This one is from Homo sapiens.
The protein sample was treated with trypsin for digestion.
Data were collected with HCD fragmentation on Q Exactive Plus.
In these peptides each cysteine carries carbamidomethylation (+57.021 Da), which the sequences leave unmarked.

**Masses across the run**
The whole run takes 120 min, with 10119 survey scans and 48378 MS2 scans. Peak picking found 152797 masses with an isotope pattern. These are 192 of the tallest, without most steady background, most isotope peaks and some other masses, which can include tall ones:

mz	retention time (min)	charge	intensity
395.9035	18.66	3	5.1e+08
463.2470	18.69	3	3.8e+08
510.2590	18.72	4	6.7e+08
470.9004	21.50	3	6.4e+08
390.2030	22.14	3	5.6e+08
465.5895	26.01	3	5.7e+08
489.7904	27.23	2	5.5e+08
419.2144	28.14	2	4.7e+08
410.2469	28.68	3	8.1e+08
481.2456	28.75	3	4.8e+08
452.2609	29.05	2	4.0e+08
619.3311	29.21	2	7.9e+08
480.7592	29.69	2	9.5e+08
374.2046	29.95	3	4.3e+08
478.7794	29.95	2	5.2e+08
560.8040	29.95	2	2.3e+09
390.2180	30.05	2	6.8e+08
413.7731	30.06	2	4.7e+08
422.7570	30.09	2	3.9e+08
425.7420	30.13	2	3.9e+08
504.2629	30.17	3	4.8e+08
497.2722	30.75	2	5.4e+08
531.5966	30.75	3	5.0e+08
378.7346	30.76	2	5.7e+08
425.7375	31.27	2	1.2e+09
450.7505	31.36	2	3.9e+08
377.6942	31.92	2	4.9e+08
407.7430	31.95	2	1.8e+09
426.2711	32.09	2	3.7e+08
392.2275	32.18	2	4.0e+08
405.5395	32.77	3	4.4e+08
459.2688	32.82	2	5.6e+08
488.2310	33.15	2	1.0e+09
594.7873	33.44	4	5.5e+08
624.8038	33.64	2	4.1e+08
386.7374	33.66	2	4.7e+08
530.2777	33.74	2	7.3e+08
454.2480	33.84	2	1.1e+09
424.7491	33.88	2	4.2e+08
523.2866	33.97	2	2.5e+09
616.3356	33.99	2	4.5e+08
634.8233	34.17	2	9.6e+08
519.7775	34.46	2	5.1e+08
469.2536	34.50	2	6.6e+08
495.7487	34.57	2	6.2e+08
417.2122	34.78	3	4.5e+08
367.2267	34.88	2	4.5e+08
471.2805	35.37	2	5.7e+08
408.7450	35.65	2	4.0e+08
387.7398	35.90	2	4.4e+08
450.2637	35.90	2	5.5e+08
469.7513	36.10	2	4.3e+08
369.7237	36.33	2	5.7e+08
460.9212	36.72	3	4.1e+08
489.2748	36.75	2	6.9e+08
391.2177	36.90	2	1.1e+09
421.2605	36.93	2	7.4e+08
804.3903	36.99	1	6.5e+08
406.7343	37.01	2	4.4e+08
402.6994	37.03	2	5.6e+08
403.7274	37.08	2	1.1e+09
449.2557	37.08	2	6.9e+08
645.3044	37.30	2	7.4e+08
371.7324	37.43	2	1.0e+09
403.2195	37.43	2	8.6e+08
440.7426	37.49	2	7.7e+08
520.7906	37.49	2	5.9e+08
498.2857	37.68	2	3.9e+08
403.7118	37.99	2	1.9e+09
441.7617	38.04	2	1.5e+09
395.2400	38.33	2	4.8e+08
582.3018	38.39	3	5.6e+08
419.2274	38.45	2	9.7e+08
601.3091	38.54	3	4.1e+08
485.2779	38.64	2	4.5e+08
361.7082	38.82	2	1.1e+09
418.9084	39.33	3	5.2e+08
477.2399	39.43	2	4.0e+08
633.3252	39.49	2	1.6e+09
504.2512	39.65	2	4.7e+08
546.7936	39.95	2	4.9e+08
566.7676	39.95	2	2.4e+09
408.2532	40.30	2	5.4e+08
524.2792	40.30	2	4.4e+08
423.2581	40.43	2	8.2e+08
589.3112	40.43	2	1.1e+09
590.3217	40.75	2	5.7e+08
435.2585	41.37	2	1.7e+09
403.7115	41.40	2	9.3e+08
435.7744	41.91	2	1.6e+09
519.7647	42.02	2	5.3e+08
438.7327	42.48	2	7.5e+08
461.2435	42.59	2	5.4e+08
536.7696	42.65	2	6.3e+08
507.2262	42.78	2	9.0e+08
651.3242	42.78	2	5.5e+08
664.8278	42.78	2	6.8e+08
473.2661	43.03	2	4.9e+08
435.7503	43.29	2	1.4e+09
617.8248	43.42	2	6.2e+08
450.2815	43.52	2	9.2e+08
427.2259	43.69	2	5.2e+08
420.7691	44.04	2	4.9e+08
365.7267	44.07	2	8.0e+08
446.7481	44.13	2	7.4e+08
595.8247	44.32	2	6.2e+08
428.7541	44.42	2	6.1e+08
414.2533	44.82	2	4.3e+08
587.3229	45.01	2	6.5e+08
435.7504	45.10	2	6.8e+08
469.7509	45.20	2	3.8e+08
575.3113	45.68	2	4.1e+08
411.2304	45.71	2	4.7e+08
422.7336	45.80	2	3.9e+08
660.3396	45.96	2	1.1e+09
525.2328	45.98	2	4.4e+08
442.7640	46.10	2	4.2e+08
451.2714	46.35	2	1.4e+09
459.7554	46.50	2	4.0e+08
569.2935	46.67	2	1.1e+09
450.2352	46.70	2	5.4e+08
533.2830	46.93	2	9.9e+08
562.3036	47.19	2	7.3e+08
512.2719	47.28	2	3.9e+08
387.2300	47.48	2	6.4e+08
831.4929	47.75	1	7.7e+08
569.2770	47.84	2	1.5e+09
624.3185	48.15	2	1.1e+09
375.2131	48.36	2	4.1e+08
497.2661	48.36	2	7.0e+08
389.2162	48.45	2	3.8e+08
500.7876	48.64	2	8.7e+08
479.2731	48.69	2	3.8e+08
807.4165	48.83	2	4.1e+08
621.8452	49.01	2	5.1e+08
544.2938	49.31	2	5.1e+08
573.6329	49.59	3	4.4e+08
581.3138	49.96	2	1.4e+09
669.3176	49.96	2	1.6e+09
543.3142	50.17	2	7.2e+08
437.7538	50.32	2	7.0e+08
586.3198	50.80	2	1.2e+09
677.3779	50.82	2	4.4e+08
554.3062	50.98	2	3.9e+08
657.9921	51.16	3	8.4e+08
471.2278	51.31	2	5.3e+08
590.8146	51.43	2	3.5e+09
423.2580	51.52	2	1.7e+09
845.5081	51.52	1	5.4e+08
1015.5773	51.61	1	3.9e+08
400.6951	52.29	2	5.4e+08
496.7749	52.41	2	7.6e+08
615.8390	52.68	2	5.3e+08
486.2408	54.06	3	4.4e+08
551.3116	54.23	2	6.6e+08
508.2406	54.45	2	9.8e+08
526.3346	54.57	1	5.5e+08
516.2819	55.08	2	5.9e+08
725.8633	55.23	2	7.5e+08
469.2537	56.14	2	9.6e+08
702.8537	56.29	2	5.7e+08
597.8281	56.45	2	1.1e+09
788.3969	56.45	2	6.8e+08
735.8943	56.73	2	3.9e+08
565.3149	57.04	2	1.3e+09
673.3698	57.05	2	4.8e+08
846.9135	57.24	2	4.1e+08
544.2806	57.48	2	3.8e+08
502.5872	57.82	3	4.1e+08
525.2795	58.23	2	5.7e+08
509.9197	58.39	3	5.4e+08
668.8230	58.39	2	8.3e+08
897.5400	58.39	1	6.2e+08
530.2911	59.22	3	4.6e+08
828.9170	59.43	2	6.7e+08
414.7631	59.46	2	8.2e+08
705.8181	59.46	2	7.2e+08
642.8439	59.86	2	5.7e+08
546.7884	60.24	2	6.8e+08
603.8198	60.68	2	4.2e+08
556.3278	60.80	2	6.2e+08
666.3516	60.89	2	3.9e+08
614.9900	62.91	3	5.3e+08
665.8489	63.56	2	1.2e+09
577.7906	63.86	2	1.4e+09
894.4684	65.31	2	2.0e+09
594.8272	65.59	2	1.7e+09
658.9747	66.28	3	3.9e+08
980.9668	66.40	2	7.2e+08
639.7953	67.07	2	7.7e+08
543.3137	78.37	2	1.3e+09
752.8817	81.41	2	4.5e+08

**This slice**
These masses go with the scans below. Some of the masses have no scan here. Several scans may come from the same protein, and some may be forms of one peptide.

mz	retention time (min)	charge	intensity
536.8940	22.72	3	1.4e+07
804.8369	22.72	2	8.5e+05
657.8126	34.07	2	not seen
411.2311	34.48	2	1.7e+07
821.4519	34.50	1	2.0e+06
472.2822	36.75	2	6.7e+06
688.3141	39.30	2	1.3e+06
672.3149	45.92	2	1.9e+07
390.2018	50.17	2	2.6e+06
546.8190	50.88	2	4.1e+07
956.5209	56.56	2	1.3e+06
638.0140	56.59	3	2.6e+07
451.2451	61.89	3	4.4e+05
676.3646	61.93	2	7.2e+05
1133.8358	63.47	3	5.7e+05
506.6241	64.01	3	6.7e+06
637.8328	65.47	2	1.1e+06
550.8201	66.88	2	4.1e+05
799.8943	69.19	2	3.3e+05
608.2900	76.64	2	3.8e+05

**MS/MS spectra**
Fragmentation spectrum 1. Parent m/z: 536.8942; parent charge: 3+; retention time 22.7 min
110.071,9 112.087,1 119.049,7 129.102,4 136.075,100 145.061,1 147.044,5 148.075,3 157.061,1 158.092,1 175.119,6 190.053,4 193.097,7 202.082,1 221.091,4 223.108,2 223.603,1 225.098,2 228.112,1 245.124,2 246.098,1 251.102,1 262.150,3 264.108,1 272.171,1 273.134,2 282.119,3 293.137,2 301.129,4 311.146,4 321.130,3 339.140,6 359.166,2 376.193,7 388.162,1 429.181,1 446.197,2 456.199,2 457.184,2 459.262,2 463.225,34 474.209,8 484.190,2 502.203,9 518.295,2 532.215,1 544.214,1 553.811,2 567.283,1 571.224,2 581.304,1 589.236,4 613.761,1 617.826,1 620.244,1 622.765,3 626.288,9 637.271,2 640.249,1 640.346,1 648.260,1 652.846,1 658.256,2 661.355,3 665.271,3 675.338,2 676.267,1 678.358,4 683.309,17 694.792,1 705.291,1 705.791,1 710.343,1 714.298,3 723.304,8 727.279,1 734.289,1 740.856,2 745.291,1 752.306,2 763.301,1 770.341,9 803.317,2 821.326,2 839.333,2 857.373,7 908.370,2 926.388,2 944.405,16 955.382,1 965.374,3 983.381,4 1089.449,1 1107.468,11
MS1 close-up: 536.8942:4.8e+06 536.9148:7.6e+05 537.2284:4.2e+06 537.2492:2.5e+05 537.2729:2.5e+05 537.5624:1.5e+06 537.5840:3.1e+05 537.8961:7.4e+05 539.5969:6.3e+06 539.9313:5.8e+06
Candidate: YGGSHYSSSGYSNSR (99%)
Source protein: Serine/arginine-rich splicing factor 8 (SRSF8, Q9BRL6)
Explained peaks: 175.12 -> y1+ | 262.15 -> y2+ | 376.19 -> y3+ | 463.23 -> y4+ | 626.29 -> y5+ | 683.31 -> y6+ | 770.34 -> y7+ | 857.37 -> y8+ | 944.41 -> y9+ | 1107.47 -> y10+ | 622.77 -> y11++ | 694.79 -> y13++ | 723.30 -> y14++ | 221.09 -> b2+ | 502.20 -> b5+ | 665.27 -> b6+ | 839.33 -> b8+ | 983.38 -> b10+ | 158.09 -> y1-NH3+ | 245.12 -> y2-NH3+ | 359.17 -> y3-NH3+ | 446.20 -> y4-NH3+ | 223.11 -> y4-H2O++ | 223.60 -> y4-NH3++ | 926.39 -> y9-H2O+ | 1089.45 -> y10-H2O+ | 613.76 -> y11-H2O++ | 714.30 -> y14-H2O++ | 484.19 -> b5-H2O+ | 734.29 -> b7-H2O+ | 821.33 -> b8-H2O+ | 965.37 -> b10-H2O+ | 193.10 -> a2+ | 474.21 -> a5+ | 637.27 -> a6+ | 955.38 -> a10+ | 145.06 -> int GS | 202.08 -> int SN | 225.10 -> int SH | 251.10 -> int YS | 264.11 -> int GSH-H2O | 273.13 -> int HY-CO | 282.12 -> int GSH | 301.13 -> int HY | 339.14 -> int GGSH | 388.16 -> int SHY | 110.07 -> immonium H | 112.09 -> immonium R-NH3 | 136.08 -> immonium Y

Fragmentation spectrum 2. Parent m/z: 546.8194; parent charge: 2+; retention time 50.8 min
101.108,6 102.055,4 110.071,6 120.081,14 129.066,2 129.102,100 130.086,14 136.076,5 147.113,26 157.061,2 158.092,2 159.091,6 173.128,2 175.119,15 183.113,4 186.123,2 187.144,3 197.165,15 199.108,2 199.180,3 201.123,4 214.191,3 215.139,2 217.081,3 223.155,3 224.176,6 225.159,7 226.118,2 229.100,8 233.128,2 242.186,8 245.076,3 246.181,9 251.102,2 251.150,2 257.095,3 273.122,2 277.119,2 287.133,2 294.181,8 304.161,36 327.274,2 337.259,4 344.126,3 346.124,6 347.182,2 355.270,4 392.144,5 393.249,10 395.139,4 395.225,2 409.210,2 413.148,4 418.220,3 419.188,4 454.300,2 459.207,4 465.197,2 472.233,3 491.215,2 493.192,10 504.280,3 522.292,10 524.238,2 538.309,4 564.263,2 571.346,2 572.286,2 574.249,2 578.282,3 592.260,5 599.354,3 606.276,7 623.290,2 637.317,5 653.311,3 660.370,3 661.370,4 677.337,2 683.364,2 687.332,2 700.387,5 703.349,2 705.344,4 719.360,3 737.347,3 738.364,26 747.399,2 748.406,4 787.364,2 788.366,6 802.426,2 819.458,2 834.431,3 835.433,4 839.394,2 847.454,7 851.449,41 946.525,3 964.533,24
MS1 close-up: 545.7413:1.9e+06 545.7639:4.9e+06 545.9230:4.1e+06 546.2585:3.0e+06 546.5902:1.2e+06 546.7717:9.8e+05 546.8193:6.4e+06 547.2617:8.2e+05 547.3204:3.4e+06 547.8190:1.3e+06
Candidate: KLITDEFVK (99%)
Source protein: Melanoma-associated antigen D2 (MAGED2, Q9UNF1) (or a close relative)
Explained peaks: 147.11 -> y1+ | 246.18 -> y2+ | 393.25 -> y3+ | 522.29 -> y4+ | 637.32 -> y5+ | 738.36 -> y6+ | 851.45 -> y7+ | 964.53 -> y8+ | 242.19 -> b2+ | 355.27 -> b3+ | 571.35 -> b5+ | 700.39 -> b6+ | 847.45 -> b7+ | 946.53 -> b8+ | 129.10 -> y1-H2O+ | 130.09 -> y1-NH3+ | 504.28 -> y4-H2O+ | 834.43 -> y7-NH3+ | 224.18 -> b2-H2O+ | 225.16 -> b2-NH3+ | 337.26 -> b3-H2O+ | 683.36 -> b6-NH3+ | 101.11 -> a1+ | 214.19 -> a2+ | 327.27 -> a3+ | 819.46 -> a7+ | 538.31 -> prec-NH3++ | 346.12 -> int TDE | 392.14 -> int DEF | 459.21 -> int ITDE | 491.22 -> int DEFV | 493.19 -> int TDEF | 102.06 -> immonium E | 120.08 -> immonium F

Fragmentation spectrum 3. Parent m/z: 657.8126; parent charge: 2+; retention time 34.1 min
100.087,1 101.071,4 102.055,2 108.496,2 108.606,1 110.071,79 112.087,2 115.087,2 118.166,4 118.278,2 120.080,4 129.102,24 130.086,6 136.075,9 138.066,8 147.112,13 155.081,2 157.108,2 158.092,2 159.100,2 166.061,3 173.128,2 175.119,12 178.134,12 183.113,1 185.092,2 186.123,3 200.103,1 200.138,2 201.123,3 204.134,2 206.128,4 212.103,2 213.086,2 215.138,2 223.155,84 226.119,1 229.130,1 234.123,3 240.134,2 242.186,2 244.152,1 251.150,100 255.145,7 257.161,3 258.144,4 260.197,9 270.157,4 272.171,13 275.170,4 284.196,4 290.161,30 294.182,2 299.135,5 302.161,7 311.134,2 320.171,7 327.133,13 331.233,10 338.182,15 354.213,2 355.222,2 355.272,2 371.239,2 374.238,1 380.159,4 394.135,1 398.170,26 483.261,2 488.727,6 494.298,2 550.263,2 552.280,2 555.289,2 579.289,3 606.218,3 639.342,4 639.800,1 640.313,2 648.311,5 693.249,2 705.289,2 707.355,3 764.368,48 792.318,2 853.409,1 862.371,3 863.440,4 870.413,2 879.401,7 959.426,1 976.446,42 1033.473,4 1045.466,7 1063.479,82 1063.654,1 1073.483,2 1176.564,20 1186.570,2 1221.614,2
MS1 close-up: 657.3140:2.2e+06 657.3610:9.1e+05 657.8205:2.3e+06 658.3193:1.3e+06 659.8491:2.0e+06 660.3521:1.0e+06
Candidate: unidentified

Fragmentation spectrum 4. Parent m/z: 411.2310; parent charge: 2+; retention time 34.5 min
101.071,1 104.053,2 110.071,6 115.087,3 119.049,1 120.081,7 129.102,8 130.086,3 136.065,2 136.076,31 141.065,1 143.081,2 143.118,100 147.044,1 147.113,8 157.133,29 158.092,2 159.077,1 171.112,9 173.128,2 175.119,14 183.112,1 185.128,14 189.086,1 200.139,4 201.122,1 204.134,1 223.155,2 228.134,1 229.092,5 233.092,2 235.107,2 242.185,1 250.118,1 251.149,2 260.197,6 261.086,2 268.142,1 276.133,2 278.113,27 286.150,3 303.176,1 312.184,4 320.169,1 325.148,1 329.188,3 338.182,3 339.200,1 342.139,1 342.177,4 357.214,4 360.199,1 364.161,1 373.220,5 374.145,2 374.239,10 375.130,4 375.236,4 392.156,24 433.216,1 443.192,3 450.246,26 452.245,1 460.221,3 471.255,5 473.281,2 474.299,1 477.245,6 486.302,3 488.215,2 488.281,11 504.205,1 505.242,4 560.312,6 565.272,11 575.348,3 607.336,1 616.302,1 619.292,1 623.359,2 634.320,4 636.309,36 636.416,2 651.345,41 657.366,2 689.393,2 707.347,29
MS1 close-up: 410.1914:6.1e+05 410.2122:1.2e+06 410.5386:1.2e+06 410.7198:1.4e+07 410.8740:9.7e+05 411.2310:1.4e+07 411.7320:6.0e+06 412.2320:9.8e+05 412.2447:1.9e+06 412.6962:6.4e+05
Candidate: GIYNNIK (98%)
Source protein: Calcium-transporting ATPase type 2C member 1 (ATP2C1, P98194)
Explained peaks: 147.11 -> y1+ | 260.20 -> y2+ | 374.24 -> y3+ | 488.28 -> y4+ | 651.35 -> y5+ | 171.11 -> b2+ | 129.10 -> y1-H2O+ | 130.09 -> y1-NH3+ | 242.19 -> y2-H2O+ | 357.21 -> y3-NH3+ | 471.26 -> y4-NH3+ | 634.32 -> y5-NH3+ | 143.12 -> a2+ | 342.18 -> int NNI | 392.16 -> int YNN | 505.24 -> int IYNN | 136.08 -> immonium Y
Likely co-fragmented peptide: MNTVLSR (2+, m/z 410.72): 175.12 -> y1+ | 375.24 -> y3+ | 474.30 -> y4+ | 575.35 -> y5+ | 689.39 -> y6+

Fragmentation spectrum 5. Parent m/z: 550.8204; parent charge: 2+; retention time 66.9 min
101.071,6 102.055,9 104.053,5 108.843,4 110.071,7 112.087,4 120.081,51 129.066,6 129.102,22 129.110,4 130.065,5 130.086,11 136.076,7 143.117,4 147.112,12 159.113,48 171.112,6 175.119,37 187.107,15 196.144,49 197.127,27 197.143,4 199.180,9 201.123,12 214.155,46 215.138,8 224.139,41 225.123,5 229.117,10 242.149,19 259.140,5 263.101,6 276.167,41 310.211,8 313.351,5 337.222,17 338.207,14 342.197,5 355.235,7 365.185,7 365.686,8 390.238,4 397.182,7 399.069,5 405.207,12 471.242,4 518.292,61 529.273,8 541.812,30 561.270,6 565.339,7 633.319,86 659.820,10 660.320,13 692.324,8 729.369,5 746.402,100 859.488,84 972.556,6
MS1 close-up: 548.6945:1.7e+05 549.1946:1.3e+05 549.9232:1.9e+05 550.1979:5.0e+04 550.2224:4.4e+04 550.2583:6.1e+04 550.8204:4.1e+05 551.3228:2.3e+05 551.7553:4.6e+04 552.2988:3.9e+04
Candidate: QLIIDLETR (99%)
Source protein: Caspase-9 (CASP9, P55211)
Explained peaks: 175.12 -> y1+ | 276.17 -> y2+ | 405.21 -> y3+ | 518.29 -> y4+ | 633.32 -> y5+ | 746.40 -> y6+ | 859.49 -> y7+ | 242.15 -> b2+ | 355.24 -> b3+ | 259.14 -> y2-NH3+ | 729.37 -> y6-NH3+ | 224.14 -> b2-H2O+ | 225.12 -> b2-NH3+ | 337.22 -> b3-H2O+ | 338.21 -> b3-NH3+ | 565.34 -> b5-H2O+ | 101.07 -> a1+ | 214.16 -> a2+ | 541.81 -> prec-H2O++ | 201.12 -> int ID-CO | 229.12 -> int ID | 471.24 -> int IDLE | 102.06 -> immonium E | 112.09 -> immonium R-NH3

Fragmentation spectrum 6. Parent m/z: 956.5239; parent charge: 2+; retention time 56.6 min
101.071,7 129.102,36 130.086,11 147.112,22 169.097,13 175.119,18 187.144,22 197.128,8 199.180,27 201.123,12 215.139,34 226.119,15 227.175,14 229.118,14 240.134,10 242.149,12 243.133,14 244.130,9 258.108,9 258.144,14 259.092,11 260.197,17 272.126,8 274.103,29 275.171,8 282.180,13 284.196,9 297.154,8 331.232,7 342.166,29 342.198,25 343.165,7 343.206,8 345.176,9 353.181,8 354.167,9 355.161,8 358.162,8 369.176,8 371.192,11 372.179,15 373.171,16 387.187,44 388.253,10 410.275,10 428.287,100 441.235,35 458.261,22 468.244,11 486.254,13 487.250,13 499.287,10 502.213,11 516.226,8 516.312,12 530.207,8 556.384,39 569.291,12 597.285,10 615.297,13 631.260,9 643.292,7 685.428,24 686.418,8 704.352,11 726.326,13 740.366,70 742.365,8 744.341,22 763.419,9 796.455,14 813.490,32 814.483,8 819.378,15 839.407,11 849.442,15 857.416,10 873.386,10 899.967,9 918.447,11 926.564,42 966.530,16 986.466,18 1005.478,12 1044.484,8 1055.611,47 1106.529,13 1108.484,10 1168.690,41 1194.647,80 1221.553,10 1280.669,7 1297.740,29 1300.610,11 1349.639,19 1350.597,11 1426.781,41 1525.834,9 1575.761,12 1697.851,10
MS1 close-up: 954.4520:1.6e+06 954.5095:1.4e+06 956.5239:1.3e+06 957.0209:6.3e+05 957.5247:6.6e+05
Candidate: LTGDVEELEIQEKPALK (90%)
Source protein: Cleavage and polyadenylation specificity factor subunit 3 (CPSF3, Q9UKF6)
Explained peaks: 147.11 -> y1+ | 260.20 -> y2+ | 331.23 -> y3+ | 428.29 -> y4+ | 556.38 -> y5+ | 685.43 -> y6+ | 813.49 -> y7+ | 926.56 -> y8+ | 1055.61 -> y9+ | 1168.69 -> y10+ | 1297.74 -> y11+ | 1426.78 -> y12+ | 1525.83 -> y13+ | 763.42 -> y13++ | 849.44 -> y15++ | 899.97 -> y16++ | 215.14 -> b2+ | 387.19 -> b4+ | 486.25 -> b5+ | 615.30 -> b6+ | 744.34 -> b7+ | 857.42 -> b8+ | 986.47 -> b9+ | 129.10 -> y1-H2O+ | 130.09 -> y1-NH3+ | 410.28 -> y4-H2O+ | 796.46 -> y7-NH3+ | 197.13 -> b2-H2O+ | 369.18 -> b4-H2O+ | 468.24 -> b5-H2O+ | 597.29 -> b6-H2O+ | 726.33 -> b7-H2O+ | 839.41 -> b8-H2O+ | 187.14 -> a2+ | 458.26 -> a5+ | 169.10 -> int PA | 201.12 -> int VE-CO | 229.12 -> int VE | 240.13 -> int EK-H2O | 242.15 -> int IQ | 243.13 -> int EL | 258.11 -> int QE | 258.14 -> int EK | 259.09 -> int EE | 272.13 -> int GDV | 274.10 -> int TGD | 282.18 -> int PAL | 353.18 -> int EIQ-H2O | 358.16 -> int VEE | 371.19 -> int EIQ | 373.17 -> int TGDV | 499.29 -> int IQEK | 101.07 -> immonium Q

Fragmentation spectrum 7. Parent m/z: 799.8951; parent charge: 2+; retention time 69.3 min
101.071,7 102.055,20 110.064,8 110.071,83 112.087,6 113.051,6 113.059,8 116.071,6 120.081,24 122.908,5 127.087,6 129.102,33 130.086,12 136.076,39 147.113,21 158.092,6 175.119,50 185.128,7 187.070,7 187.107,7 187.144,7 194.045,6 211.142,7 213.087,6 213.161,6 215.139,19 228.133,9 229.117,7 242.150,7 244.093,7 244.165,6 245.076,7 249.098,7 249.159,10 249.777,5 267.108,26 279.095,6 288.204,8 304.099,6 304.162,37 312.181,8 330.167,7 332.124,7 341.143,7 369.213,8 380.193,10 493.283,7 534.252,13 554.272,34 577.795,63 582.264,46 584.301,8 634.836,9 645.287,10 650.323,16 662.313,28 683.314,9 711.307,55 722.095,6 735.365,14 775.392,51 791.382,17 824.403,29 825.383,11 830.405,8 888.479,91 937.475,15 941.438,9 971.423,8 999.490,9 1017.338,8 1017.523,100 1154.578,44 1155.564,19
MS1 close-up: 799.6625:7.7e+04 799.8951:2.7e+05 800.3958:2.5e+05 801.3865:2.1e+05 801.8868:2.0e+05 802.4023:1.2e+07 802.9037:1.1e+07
Candidate: (pyro)-QGYIHELIQTEER (99%)
Source protein: Intersectin-2 (ITSN2, Q9NZM3)
Explained peaks: 175.12 -> y1+ | 304.16 -> y2+ | 534.25 -> y4+ | 662.31 -> y5+ | 775.39 -> y6+ | 888.48 -> y7+ | 1017.52 -> y8+ | 1154.58 -> y9+ | 577.80 -> y9++ | 332.12 -> b3+ | 582.26 -> b5+ | 711.31 -> b6+ | 824.40 -> b7+ | 937.48 -> b8+ | 158.09 -> y1-NH3+ | 645.29 -> y5-NH3+ | 735.37 -> y12-H2O++ | 554.27 -> a5+ | 683.31 -> a6+ | 791.38 -> prec-NH3++ | 242.15 -> int IQ | 249.10 -> int HE-H2O | 267.11 -> int HE | 380.19 -> int IHE | 101.07 -> immonium Q | 102.06 -> immonium E | 110.07 -> immonium H | 112.09 -> immonium R-NH3 | 136.08 -> immonium Y

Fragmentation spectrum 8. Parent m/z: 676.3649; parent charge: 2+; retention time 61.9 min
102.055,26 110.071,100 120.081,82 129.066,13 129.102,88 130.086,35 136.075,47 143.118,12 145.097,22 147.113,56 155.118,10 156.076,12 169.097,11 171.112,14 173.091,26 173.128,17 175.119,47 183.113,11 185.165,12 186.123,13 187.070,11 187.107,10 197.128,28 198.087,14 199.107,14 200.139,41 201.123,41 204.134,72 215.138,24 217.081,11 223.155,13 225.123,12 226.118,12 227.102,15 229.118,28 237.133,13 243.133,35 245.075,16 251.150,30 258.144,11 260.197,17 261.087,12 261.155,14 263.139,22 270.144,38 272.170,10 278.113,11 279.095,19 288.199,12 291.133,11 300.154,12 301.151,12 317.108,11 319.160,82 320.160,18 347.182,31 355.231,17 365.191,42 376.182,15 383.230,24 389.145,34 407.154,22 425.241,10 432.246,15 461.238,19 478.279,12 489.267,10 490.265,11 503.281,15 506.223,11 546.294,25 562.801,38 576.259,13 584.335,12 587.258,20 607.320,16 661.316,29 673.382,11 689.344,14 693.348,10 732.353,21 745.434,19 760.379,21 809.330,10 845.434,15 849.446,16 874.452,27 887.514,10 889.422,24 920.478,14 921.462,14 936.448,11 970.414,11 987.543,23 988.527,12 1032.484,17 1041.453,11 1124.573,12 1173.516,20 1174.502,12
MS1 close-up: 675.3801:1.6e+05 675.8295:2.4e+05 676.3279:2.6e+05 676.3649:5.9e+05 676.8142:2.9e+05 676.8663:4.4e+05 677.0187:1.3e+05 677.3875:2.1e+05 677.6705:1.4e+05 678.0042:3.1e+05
Candidate: NLHLELEALN(deam)GK (99%)
Source protein: Intersectin-2 (ITSN2, Q9NZM3)
Explained peaks: 147.11 -> y1+ | 204.13 -> y2+ | 319.16 -> y3+ | 432.25 -> y4+ | 503.28 -> y5+ | 874.45 -> y8+ | 987.54 -> y9+ | 562.80 -> y10++ | 365.19 -> b3+ | 478.28 -> b4+ | 607.32 -> b5+ | 849.45 -> b7+ | 920.48 -> b8+ | 129.10 -> y1-H2O+ | 130.09 -> y1-NH3+ | 186.12 -> y2-H2O+ | 187.11 -> y2-NH3+ | 301.15 -> y3-H2O+ | 347.18 -> b3-H2O+ | 200.14 -> a2+ | 300.15 -> int ALN(deam) | 102.06 -> immonium E | 110.07 -> immonium H

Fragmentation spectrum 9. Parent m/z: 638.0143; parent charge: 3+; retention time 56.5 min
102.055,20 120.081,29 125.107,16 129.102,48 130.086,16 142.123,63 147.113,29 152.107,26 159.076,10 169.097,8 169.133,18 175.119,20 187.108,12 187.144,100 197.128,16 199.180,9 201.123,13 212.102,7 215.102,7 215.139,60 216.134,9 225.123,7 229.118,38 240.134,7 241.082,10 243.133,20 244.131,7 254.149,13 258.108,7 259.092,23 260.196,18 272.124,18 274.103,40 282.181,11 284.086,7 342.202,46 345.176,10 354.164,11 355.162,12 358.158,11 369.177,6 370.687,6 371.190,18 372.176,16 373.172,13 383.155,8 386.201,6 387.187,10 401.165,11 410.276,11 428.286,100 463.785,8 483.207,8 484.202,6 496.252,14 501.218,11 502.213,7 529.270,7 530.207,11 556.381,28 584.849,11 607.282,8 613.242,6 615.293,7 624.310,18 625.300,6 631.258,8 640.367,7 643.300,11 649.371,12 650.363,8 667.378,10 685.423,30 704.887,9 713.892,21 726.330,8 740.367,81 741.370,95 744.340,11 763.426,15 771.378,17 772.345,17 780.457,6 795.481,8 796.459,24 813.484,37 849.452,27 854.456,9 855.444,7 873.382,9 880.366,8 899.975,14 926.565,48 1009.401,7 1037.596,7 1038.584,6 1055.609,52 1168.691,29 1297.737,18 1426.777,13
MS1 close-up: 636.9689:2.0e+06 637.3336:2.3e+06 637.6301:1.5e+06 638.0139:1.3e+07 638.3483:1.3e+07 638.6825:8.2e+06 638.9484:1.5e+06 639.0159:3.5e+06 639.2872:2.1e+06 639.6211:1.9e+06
The same neutral mass as scan 6, in a different charge state and at about the same time. Recurring here: that scan's y8+, y9+, y10+, y11+, y12+, y13++, y15++ and y16++.
Candidate: LTGDVEELEIQEKPALK (99%)
Source protein: Cleavage and polyadenylation specificity factor subunit 3 (CPSF3, Q9UKF6)
Explained peaks: 147.11 -> y1+ | 260.20 -> y2+ | 428.29 -> y4+ | 556.38 -> y5+ | 685.42 -> y6+ | 813.48 -> y7+ | 926.57 -> y8+ | 463.79 -> y8++ | 1055.61 -> y9+ | 1168.69 -> y10+ | 584.85 -> y10++ | 1297.74 -> y11+ | 649.37 -> y11++ | 1426.78 -> y12+ | 713.89 -> y12++ | 763.43 -> y13++ | 849.45 -> y15++ | 899.98 -> y16++ | 215.14 -> b2+ | 387.19 -> b4+ | 615.29 -> b6+ | 744.34 -> b7+ | 129.10 -> y1-H2O+ | 130.09 -> y1-NH3+ | 410.28 -> y4-H2O+ | 796.46 -> y7-NH3+ | 1037.60 -> y9-H2O+ | 1038.58 -> y9-NH3+ | 640.37 -> y11-H2O++ | 704.89 -> y12-H2O++ | 197.13 -> b2-H2O+ | 254.15 -> b3-H2O+ | 369.18 -> b4-H2O+ | 726.33 -> b7-H2O+ | 187.14 -> a2+ | 159.08 -> int TG | 169.10 -> int PA | 187.11 -> int DV-CO | 201.12 -> int VE-CO | 215.10 -> int DV | 225.12 -> int EL-H2O | 229.12 -> int VE | 241.08 -> int EE-H2O | 243.13 -> int EL | 258.11 -> int QE | 259.09 -> int EE | 272.12 -> int GDV | 274.10 -> int TGD | 282.18 -> int PAL | 354.16 -> int EEL-H2O | 358.16 -> int VEE | 371.19 -> int EIQ | 372.18 -> int EEL | 373.17 -> int TGDV | 386.20 -> int QEK | 401.17 -> int GDVE | 501.22 -> int EELE | 102.06 -> immonium E

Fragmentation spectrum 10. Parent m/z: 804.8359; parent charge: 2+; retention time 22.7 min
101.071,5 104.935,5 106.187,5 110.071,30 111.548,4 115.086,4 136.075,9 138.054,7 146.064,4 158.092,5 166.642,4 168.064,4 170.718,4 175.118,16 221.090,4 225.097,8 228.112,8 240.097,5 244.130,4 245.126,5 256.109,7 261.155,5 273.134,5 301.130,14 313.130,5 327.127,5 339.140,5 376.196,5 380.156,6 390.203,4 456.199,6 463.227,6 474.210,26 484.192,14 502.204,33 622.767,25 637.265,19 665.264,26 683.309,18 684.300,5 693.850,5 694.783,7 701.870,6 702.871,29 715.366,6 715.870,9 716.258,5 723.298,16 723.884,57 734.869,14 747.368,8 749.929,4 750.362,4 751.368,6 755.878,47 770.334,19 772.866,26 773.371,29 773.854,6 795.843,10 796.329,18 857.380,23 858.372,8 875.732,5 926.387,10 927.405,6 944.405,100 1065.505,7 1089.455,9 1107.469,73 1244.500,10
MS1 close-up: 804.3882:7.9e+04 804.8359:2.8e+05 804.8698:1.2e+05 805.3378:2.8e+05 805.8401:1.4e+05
The same neutral mass as scan 1, at another charge and at about the same time. Recurring here: that scan's y6+, y7+, y8+, y9+, y10+, y11++, y13++ and y14++.
Candidate: YGGSHYSSSGYSNSR (99%)
Source protein: Serine/arginine-rich splicing factor 8 (SRSF8, Q9BRL6)
Explained peaks: 175.12 -> y1+ | 376.20 -> y3+ | 463.23 -> y4+ | 683.31 -> y6+ | 770.33 -> y7+ | 857.38 -> y8+ | 944.41 -> y9+ | 1107.47 -> y10+ | 622.77 -> y11++ | 694.78 -> y13++ | 723.30 -> y14++ | 221.09 -> b2+ | 502.20 -> b5+ | 665.26 -> b6+ | 158.09 -> y1-NH3+ | 245.13 -> y2-NH3+ | 926.39 -> y9-H2O+ | 1089.46 -> y10-H2O+ | 484.19 -> b5-H2O+ | 474.21 -> a5+ | 795.84 -> prec-H2O++ | 796.33 -> prec-NH3++ | 225.10 -> int SH | 273.13 -> int HY-CO | 301.13 -> int HY | 339.14 -> int GGSH | 110.07 -> immonium H | 136.08 -> immonium Y

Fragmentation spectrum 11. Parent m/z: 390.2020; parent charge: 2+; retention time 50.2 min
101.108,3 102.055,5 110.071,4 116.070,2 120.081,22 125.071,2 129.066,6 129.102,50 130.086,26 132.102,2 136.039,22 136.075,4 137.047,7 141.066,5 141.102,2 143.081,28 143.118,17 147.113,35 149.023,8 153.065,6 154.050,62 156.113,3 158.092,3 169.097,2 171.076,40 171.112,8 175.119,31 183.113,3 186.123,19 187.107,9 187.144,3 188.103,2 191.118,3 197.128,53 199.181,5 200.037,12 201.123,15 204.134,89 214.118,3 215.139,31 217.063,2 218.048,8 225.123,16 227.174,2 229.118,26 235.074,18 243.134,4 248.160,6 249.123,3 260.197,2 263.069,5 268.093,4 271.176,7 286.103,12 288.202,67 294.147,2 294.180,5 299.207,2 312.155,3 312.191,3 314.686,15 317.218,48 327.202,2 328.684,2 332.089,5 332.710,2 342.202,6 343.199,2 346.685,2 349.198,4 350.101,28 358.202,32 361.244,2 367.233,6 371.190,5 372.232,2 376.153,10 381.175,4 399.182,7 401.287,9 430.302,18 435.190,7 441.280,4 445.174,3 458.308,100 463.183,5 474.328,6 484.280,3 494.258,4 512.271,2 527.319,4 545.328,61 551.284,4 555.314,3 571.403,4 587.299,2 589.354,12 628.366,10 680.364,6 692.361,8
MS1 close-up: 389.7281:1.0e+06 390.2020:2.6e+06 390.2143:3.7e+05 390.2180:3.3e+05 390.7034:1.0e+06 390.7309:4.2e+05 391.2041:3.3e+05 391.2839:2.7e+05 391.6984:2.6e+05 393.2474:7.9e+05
Candidate: SM(ox)DLLGK (99%)
Source protein: Calcium-transporting ATPase type 2C member 1 (ATP2C1, P98194)
Explained peaks: 147.11 -> y1+ | 204.13 -> y2+ | 317.22 -> y3+ | 430.30 -> y4+ | 545.33 -> y5+ | 692.36 -> y6+ | 346.69 -> y6++ | 235.07 -> b2+ | 350.10 -> b3+ | 463.18 -> b4+ | 129.10 -> y1-H2O+ | 130.09 -> y1-NH3+ | 186.12 -> y2-H2O+ | 187.11 -> y2-NH3+ | 299.21 -> y3-H2O+ | 527.32 -> y5-H2O+ | 628.37 -> y6-CH4SO+ | 314.69 -> y6-CH4SO++ | 171.08 -> b2-CH4SO+ | 217.06 -> b2-H2O+ | 286.10 -> b3-CH4SO+ | 332.09 -> b3-H2O+ | 445.17 -> b4-H2O+ | 512.27 -> b5-CH4SO+ | 435.19 -> a4+ | 358.20 -> prec-CH4SO++ | 342.20 -> int DLL | 376.15 -> int M(ox)DL | 101.11 -> immonium K

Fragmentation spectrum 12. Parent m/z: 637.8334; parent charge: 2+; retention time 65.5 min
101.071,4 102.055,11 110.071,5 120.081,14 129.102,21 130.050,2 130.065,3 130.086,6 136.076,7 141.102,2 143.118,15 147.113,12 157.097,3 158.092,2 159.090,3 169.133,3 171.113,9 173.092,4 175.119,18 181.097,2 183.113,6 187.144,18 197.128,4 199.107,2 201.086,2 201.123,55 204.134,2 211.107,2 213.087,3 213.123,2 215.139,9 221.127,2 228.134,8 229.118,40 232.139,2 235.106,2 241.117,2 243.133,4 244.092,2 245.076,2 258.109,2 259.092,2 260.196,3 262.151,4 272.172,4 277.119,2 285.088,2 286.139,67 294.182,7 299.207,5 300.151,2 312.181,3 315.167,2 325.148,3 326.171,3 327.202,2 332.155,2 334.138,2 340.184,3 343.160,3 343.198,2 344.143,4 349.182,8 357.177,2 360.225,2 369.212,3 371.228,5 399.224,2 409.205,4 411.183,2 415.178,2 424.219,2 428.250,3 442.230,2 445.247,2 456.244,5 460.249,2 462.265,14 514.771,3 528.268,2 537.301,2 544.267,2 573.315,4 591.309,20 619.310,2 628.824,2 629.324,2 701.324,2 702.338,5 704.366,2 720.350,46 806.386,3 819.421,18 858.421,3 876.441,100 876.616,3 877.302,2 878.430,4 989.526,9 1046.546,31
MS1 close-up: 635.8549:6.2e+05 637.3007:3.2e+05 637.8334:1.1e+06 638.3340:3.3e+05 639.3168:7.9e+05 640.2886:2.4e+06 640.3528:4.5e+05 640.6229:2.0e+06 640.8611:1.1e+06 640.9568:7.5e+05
Candidate: DLGLGVEELSSR (99%)
Source protein: Protocadherin beta-14 (PCDHB14, Q9Y5E9)
Explained peaks: 175.12 -> y1+ | 262.15 -> y2+ | 349.18 -> y3+ | 462.27 -> y4+ | 591.31 -> y5+ | 720.35 -> y6+ | 819.42 -> y7+ | 876.44 -> y8+ | 989.53 -> y9+ | 1046.55 -> y10+ | 229.12 -> b2+ | 286.14 -> b3+ | 399.22 -> b4+ | 456.24 -> b5+ | 158.09 -> y1-NH3+ | 332.16 -> y3-NH3+ | 702.34 -> y6-H2O+ | 514.77 -> y10-H2O++ | 211.11 -> b2-H2O+ | 537.30 -> b6-H2O+ | 201.12 -> a2+ | 371.23 -> a4+ | 428.25 -> a5+ | 628.82 -> prec-H2O++ | 629.32 -> prec-NH3++ | 129.10 -> int GV-CO | 143.12 -> int LG-CO | 157.10 -> int GV | 171.11 -> int LG | 215.14 -> int EL-CO | 228.13 -> int GLG | 243.13 -> int EL | 259.09 -> int EE | 327.20 -> int GLGV | 102.06 -> immonium E

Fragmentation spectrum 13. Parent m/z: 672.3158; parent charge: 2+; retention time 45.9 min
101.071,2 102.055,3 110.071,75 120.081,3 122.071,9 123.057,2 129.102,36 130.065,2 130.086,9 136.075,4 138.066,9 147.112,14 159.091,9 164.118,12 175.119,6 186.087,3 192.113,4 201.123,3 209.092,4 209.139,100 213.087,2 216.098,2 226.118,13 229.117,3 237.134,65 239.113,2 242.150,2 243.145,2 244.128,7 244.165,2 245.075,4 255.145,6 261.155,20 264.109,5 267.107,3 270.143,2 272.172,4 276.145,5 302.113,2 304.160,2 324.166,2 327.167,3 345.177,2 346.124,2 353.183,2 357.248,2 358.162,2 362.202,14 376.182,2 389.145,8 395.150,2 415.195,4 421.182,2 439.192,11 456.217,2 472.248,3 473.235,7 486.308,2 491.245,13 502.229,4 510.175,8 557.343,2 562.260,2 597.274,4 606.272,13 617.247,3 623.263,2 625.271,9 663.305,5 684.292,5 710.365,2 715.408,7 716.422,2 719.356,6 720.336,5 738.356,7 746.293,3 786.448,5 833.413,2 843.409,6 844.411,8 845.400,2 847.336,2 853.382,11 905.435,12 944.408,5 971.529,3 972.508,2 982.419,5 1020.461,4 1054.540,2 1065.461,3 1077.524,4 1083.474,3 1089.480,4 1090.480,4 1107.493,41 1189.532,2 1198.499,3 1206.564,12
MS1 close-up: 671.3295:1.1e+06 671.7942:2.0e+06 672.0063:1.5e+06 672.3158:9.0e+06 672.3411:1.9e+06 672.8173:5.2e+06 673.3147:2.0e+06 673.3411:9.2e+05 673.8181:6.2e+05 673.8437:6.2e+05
Candidate: HVSDWLDETNK (99%)
Source protein: Spermatid perinuclear RNA-binding protein (STRBP, Q96SI9)
Explained peaks: 147.11 -> y1+ | 261.16 -> y2+ | 362.20 -> y3+ | 491.25 -> y4+ | 606.27 -> y5+ | 719.36 -> y6+ | 905.44 -> y7+ | 1020.46 -> y8+ | 1107.49 -> y9+ | 1206.56 -> y10+ | 237.13 -> b2+ | 324.17 -> b3+ | 439.19 -> b4+ | 625.27 -> b5+ | 738.36 -> b6+ | 853.38 -> b7+ | 982.42 -> b8+ | 1083.47 -> b9+ | 129.10 -> y1-H2O+ | 130.09 -> y1-NH3+ | 243.15 -> y2-H2O+ | 244.13 -> y2-NH3+ | 345.18 -> y3-NH3+ | 473.24 -> y4-H2O+ | 1089.48 -> y9-H2O+ | 1189.53 -> y10-NH3+ | 421.18 -> b4-H2O+ | 1065.46 -> b9-H2O+ | 209.14 -> a2+ | 597.27 -> a5+ | 710.37 -> a6+ | 663.31 -> prec-H2O++ | 201.12 -> int LD-CO | 216.10 -> int TN | 229.12 -> int LD | 245.08 -> int DE | 302.11 -> int DW | 346.12 -> int DET | 358.16 -> int LDE | 389.15 -> int SDW | 415.20 -> int DWL | 502.23 -> int SDWL | 102.06 -> immonium E | 110.07 -> immonium H | 159.09 -> immonium W | 1090.48 -> y9-H2O+ isotope

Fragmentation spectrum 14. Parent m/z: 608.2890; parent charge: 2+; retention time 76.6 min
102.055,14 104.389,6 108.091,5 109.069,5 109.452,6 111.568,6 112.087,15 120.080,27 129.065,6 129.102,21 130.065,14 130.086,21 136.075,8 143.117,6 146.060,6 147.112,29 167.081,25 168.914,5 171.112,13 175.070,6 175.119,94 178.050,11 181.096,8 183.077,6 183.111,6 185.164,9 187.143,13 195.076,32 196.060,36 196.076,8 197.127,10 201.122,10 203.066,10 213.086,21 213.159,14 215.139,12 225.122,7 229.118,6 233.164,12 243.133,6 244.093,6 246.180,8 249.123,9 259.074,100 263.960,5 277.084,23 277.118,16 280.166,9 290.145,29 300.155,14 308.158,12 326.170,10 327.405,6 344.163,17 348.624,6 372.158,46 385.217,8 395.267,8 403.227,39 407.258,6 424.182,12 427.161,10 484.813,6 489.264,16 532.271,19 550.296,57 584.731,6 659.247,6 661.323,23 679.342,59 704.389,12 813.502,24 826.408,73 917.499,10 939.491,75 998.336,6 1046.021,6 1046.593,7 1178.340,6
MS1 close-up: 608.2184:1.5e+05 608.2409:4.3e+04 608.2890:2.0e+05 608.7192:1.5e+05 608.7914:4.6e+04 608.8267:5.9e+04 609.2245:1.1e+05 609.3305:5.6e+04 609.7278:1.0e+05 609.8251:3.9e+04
Candidate: EM(ox)LFEFIDR (99%)
Source protein: mRNA-capping enzyme (RNGTT, O60942)
Explained peaks: 175.12 -> y1+ | 290.15 -> y2+ | 403.23 -> y3+ | 550.30 -> y4+ | 679.34 -> y5+ | 826.41 -> y6+ | 939.49 -> y7+ | 277.08 -> b2+ | 385.22 -> y3-H2O+ | 661.32 -> y5-H2O+ | 213.09 -> b2-CH4SO+ | 259.07 -> b2-H2O+ | 326.17 -> b3-CH4SO+ | 372.16 -> b3-H2O+ | 102.06 -> a1+ | 201.12 -> int ID-CO | 229.12 -> int ID | 249.12 -> int FE-CO | 277.12 -> int FE | 424.18 -> int FEF | 112.09 -> immonium R-NH3 | 120.08 -> immonium F

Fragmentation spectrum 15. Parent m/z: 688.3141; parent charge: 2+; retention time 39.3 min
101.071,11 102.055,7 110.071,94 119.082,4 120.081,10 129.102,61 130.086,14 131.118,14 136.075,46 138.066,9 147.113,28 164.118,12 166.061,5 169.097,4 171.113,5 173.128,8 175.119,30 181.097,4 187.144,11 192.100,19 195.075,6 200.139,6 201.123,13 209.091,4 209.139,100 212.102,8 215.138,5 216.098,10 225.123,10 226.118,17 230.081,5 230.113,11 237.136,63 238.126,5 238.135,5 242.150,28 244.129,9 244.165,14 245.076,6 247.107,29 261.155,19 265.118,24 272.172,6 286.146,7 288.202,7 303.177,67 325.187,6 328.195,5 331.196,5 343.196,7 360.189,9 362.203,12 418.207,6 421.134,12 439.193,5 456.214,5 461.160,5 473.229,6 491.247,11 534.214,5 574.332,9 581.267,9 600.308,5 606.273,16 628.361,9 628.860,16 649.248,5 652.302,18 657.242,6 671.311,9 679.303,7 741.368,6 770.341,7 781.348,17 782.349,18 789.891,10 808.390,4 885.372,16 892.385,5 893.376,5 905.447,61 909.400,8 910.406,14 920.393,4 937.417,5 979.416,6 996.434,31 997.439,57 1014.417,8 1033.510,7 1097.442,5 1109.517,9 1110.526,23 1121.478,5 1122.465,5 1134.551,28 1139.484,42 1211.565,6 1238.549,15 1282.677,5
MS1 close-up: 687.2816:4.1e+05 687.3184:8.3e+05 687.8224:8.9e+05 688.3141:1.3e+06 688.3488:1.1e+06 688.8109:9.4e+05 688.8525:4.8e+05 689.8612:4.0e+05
Against scan 13, this peptide measures about 32.00 Da heavier. Recurring here: scan 13's b2+, b4+, y1+, y2+, y3+, y4+ and y5+. Moved by the same mass: scan 13's b6+ to 770.34, b7+ to 885.37, b8+ to 1014.42, y7+ to 937.42, y9+ to 1139.48.
Candidate: HVSDW(diox)LDETNK (85%)
Source protein: Spermatid perinuclear RNA-binding protein (STRBP, Q96SI9)
Explained peaks: 147.11 -> y1+ | 261.16 -> y2+ | 362.20 -> y3+ | 491.25 -> y4+ | 606.27 -> y5+ | 937.42 -> y7+ | 1139.48 -> y9+ | 1238.55 -> y10+ | 237.14 -> b2+ | 439.19 -> b4+ | 770.34 -> b6+ | 885.37 -> b7+ | 1014.42 -> b8+ | 129.10 -> y1-H2O+ | 130.09 -> y1-NH3+ | 244.13 -> y2-NH3+ | 473.23 -> y4-H2O+ | 920.39 -> y7-NH3+ | 1121.48 -> y9-H2O+ | 1122.47 -> y9-NH3+ | 1097.44 -> b9-H2O+ | 209.14 -> a2+ | 679.30 -> prec-H2O++ | 421.13 -> int SDW(diox) | 102.06 -> immonium E | 110.07 -> immonium H

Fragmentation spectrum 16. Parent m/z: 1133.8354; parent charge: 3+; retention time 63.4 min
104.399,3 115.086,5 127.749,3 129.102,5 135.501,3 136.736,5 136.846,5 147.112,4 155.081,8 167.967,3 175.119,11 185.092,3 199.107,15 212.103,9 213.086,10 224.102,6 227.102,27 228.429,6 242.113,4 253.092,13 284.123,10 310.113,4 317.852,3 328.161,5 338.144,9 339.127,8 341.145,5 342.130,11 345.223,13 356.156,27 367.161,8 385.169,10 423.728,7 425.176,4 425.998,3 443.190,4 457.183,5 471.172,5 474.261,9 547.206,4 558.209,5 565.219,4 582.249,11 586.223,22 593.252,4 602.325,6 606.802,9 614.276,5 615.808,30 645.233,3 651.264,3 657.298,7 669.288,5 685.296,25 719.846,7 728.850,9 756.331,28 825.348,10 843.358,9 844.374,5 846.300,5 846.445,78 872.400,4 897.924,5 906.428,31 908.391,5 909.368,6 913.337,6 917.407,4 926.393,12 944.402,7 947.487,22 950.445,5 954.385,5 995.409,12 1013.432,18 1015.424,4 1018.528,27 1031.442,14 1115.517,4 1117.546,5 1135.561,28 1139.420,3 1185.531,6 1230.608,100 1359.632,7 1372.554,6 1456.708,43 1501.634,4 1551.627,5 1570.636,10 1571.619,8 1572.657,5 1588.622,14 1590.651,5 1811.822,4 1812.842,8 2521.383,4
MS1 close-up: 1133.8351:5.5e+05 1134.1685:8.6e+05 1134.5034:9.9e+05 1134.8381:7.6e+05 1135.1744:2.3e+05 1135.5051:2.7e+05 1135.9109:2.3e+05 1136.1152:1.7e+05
Candidate: DHGFEVASTSPEDESPGSNPEPDATPFQEGLR (99%)
Source protein: Caspase-9 (CASP9, P55211)
Explained peaks: 175.12 -> y1+ | 345.22 -> y3+ | 474.26 -> y4+ | 602.33 -> y5+ | 846.45 -> y7+ | 423.73 -> y7++ | 947.49 -> y8+ | 1018.53 -> y9+ | 1230.61 -> y11+ | 615.81 -> y11++ | 1359.63 -> y12+ | 1456.71 -> y13+ | 728.85 -> y13++ | 1811.82 -> y17+ | 906.43 -> y17++ | 253.09 -> b2+ | 310.11 -> b3+ | 457.18 -> b4+ | 586.22 -> b5+ | 685.30 -> b6+ | 756.33 -> b7+ | 843.36 -> b8+ | 944.40 -> b9+ | 1031.44 -> b10+ | 1372.55 -> b13+ | 1501.63 -> b14+ | 1588.62 -> b15+ | 606.80 -> y11-H2O++ | 719.85 -> y13-H2O++ | 897.92 -> y17-NH3++ | 825.35 -> b8-H2O+ | 926.39 -> b9-H2O+ | 1013.43 -> b10-H2O+ | 1570.64 -> b15-H2O+ | 657.30 -> a6+ | 155.08 -> int PG | 185.09 -> int SP | 199.11 -> int TP | 212.10 -> int NP | 213.09 -> int PD | 224.10 -> int SPG-H2O | 227.10 -> int PE | 242.11 -> int SPG | 284.12 -> int PDA | 341.15 -> int NPE | 342.13 -> int PED | 356.16 -> int PGSN | 385.17 -> int PDAT | 471.17 -> int PEDE | 582.25 -> int PGSNPE

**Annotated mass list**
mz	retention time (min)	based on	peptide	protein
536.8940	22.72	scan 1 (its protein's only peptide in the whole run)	YGGSHYSSSGYSNSR	SRSF8 (rests on one peptide)
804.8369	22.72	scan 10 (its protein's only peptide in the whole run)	YGGSHYSSSGYSNSR	SRSF8 (rests on one peptide)
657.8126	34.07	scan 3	unknown	-
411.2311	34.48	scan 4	GIYNNIK	ATP2C1
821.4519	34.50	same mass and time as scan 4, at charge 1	GIYNNIK	ATP2C1
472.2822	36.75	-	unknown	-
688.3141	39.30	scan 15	HVSDW(diox)LDETNK	STRBP
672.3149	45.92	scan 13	HVSDWLDETNK	STRBP
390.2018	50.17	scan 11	SM(ox)DLLGK	ATP2C1
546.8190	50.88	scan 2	KLITDEFVK	MAGED2 (or a close relative)
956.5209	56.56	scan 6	LTGDVEELEIQEKPALK	CPSF3
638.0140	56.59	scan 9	LTGDVEELEIQEKPALK	CPSF3
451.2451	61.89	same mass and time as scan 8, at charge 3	NLHLELEALN(deam)GK	ITSN2
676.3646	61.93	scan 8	NLHLELEALN(deam)GK	ITSN2
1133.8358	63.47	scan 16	DHGFEVASTSPEDESPGSNPEPDATPFQEGLR	CASP9
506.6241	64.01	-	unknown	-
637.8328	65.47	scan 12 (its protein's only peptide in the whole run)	DLGLGVEELSSR	PCDHB14 (rests on one peptide)
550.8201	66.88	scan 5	QLIIDLETR	CASP9
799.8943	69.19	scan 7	(pyro)-QGYIHELIQTEER	ITSN2
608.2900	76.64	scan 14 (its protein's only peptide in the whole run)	EM(ox)LFEFIDR	RNGTT (rests on one peptide)

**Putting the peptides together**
- Scans 4 and 11: 2 peptides of Calcium-transporting ATPase type 2C member 1 (ATP2C1, P98194). These scans cover residues 261-267 and 694-700 of its 919 residues.
- Scans 5 and 16: 2 peptides of Caspase-9 (CASP9, P55211). These scans cover residues 57-65 and 293-324 of its 416 residues.
- Scans 7 and 8: 2 peptides of Intersectin-2 (ITSN2, Q9NZM3). These scans cover residues 490-501 and 1211-1223 of its 1697 residues.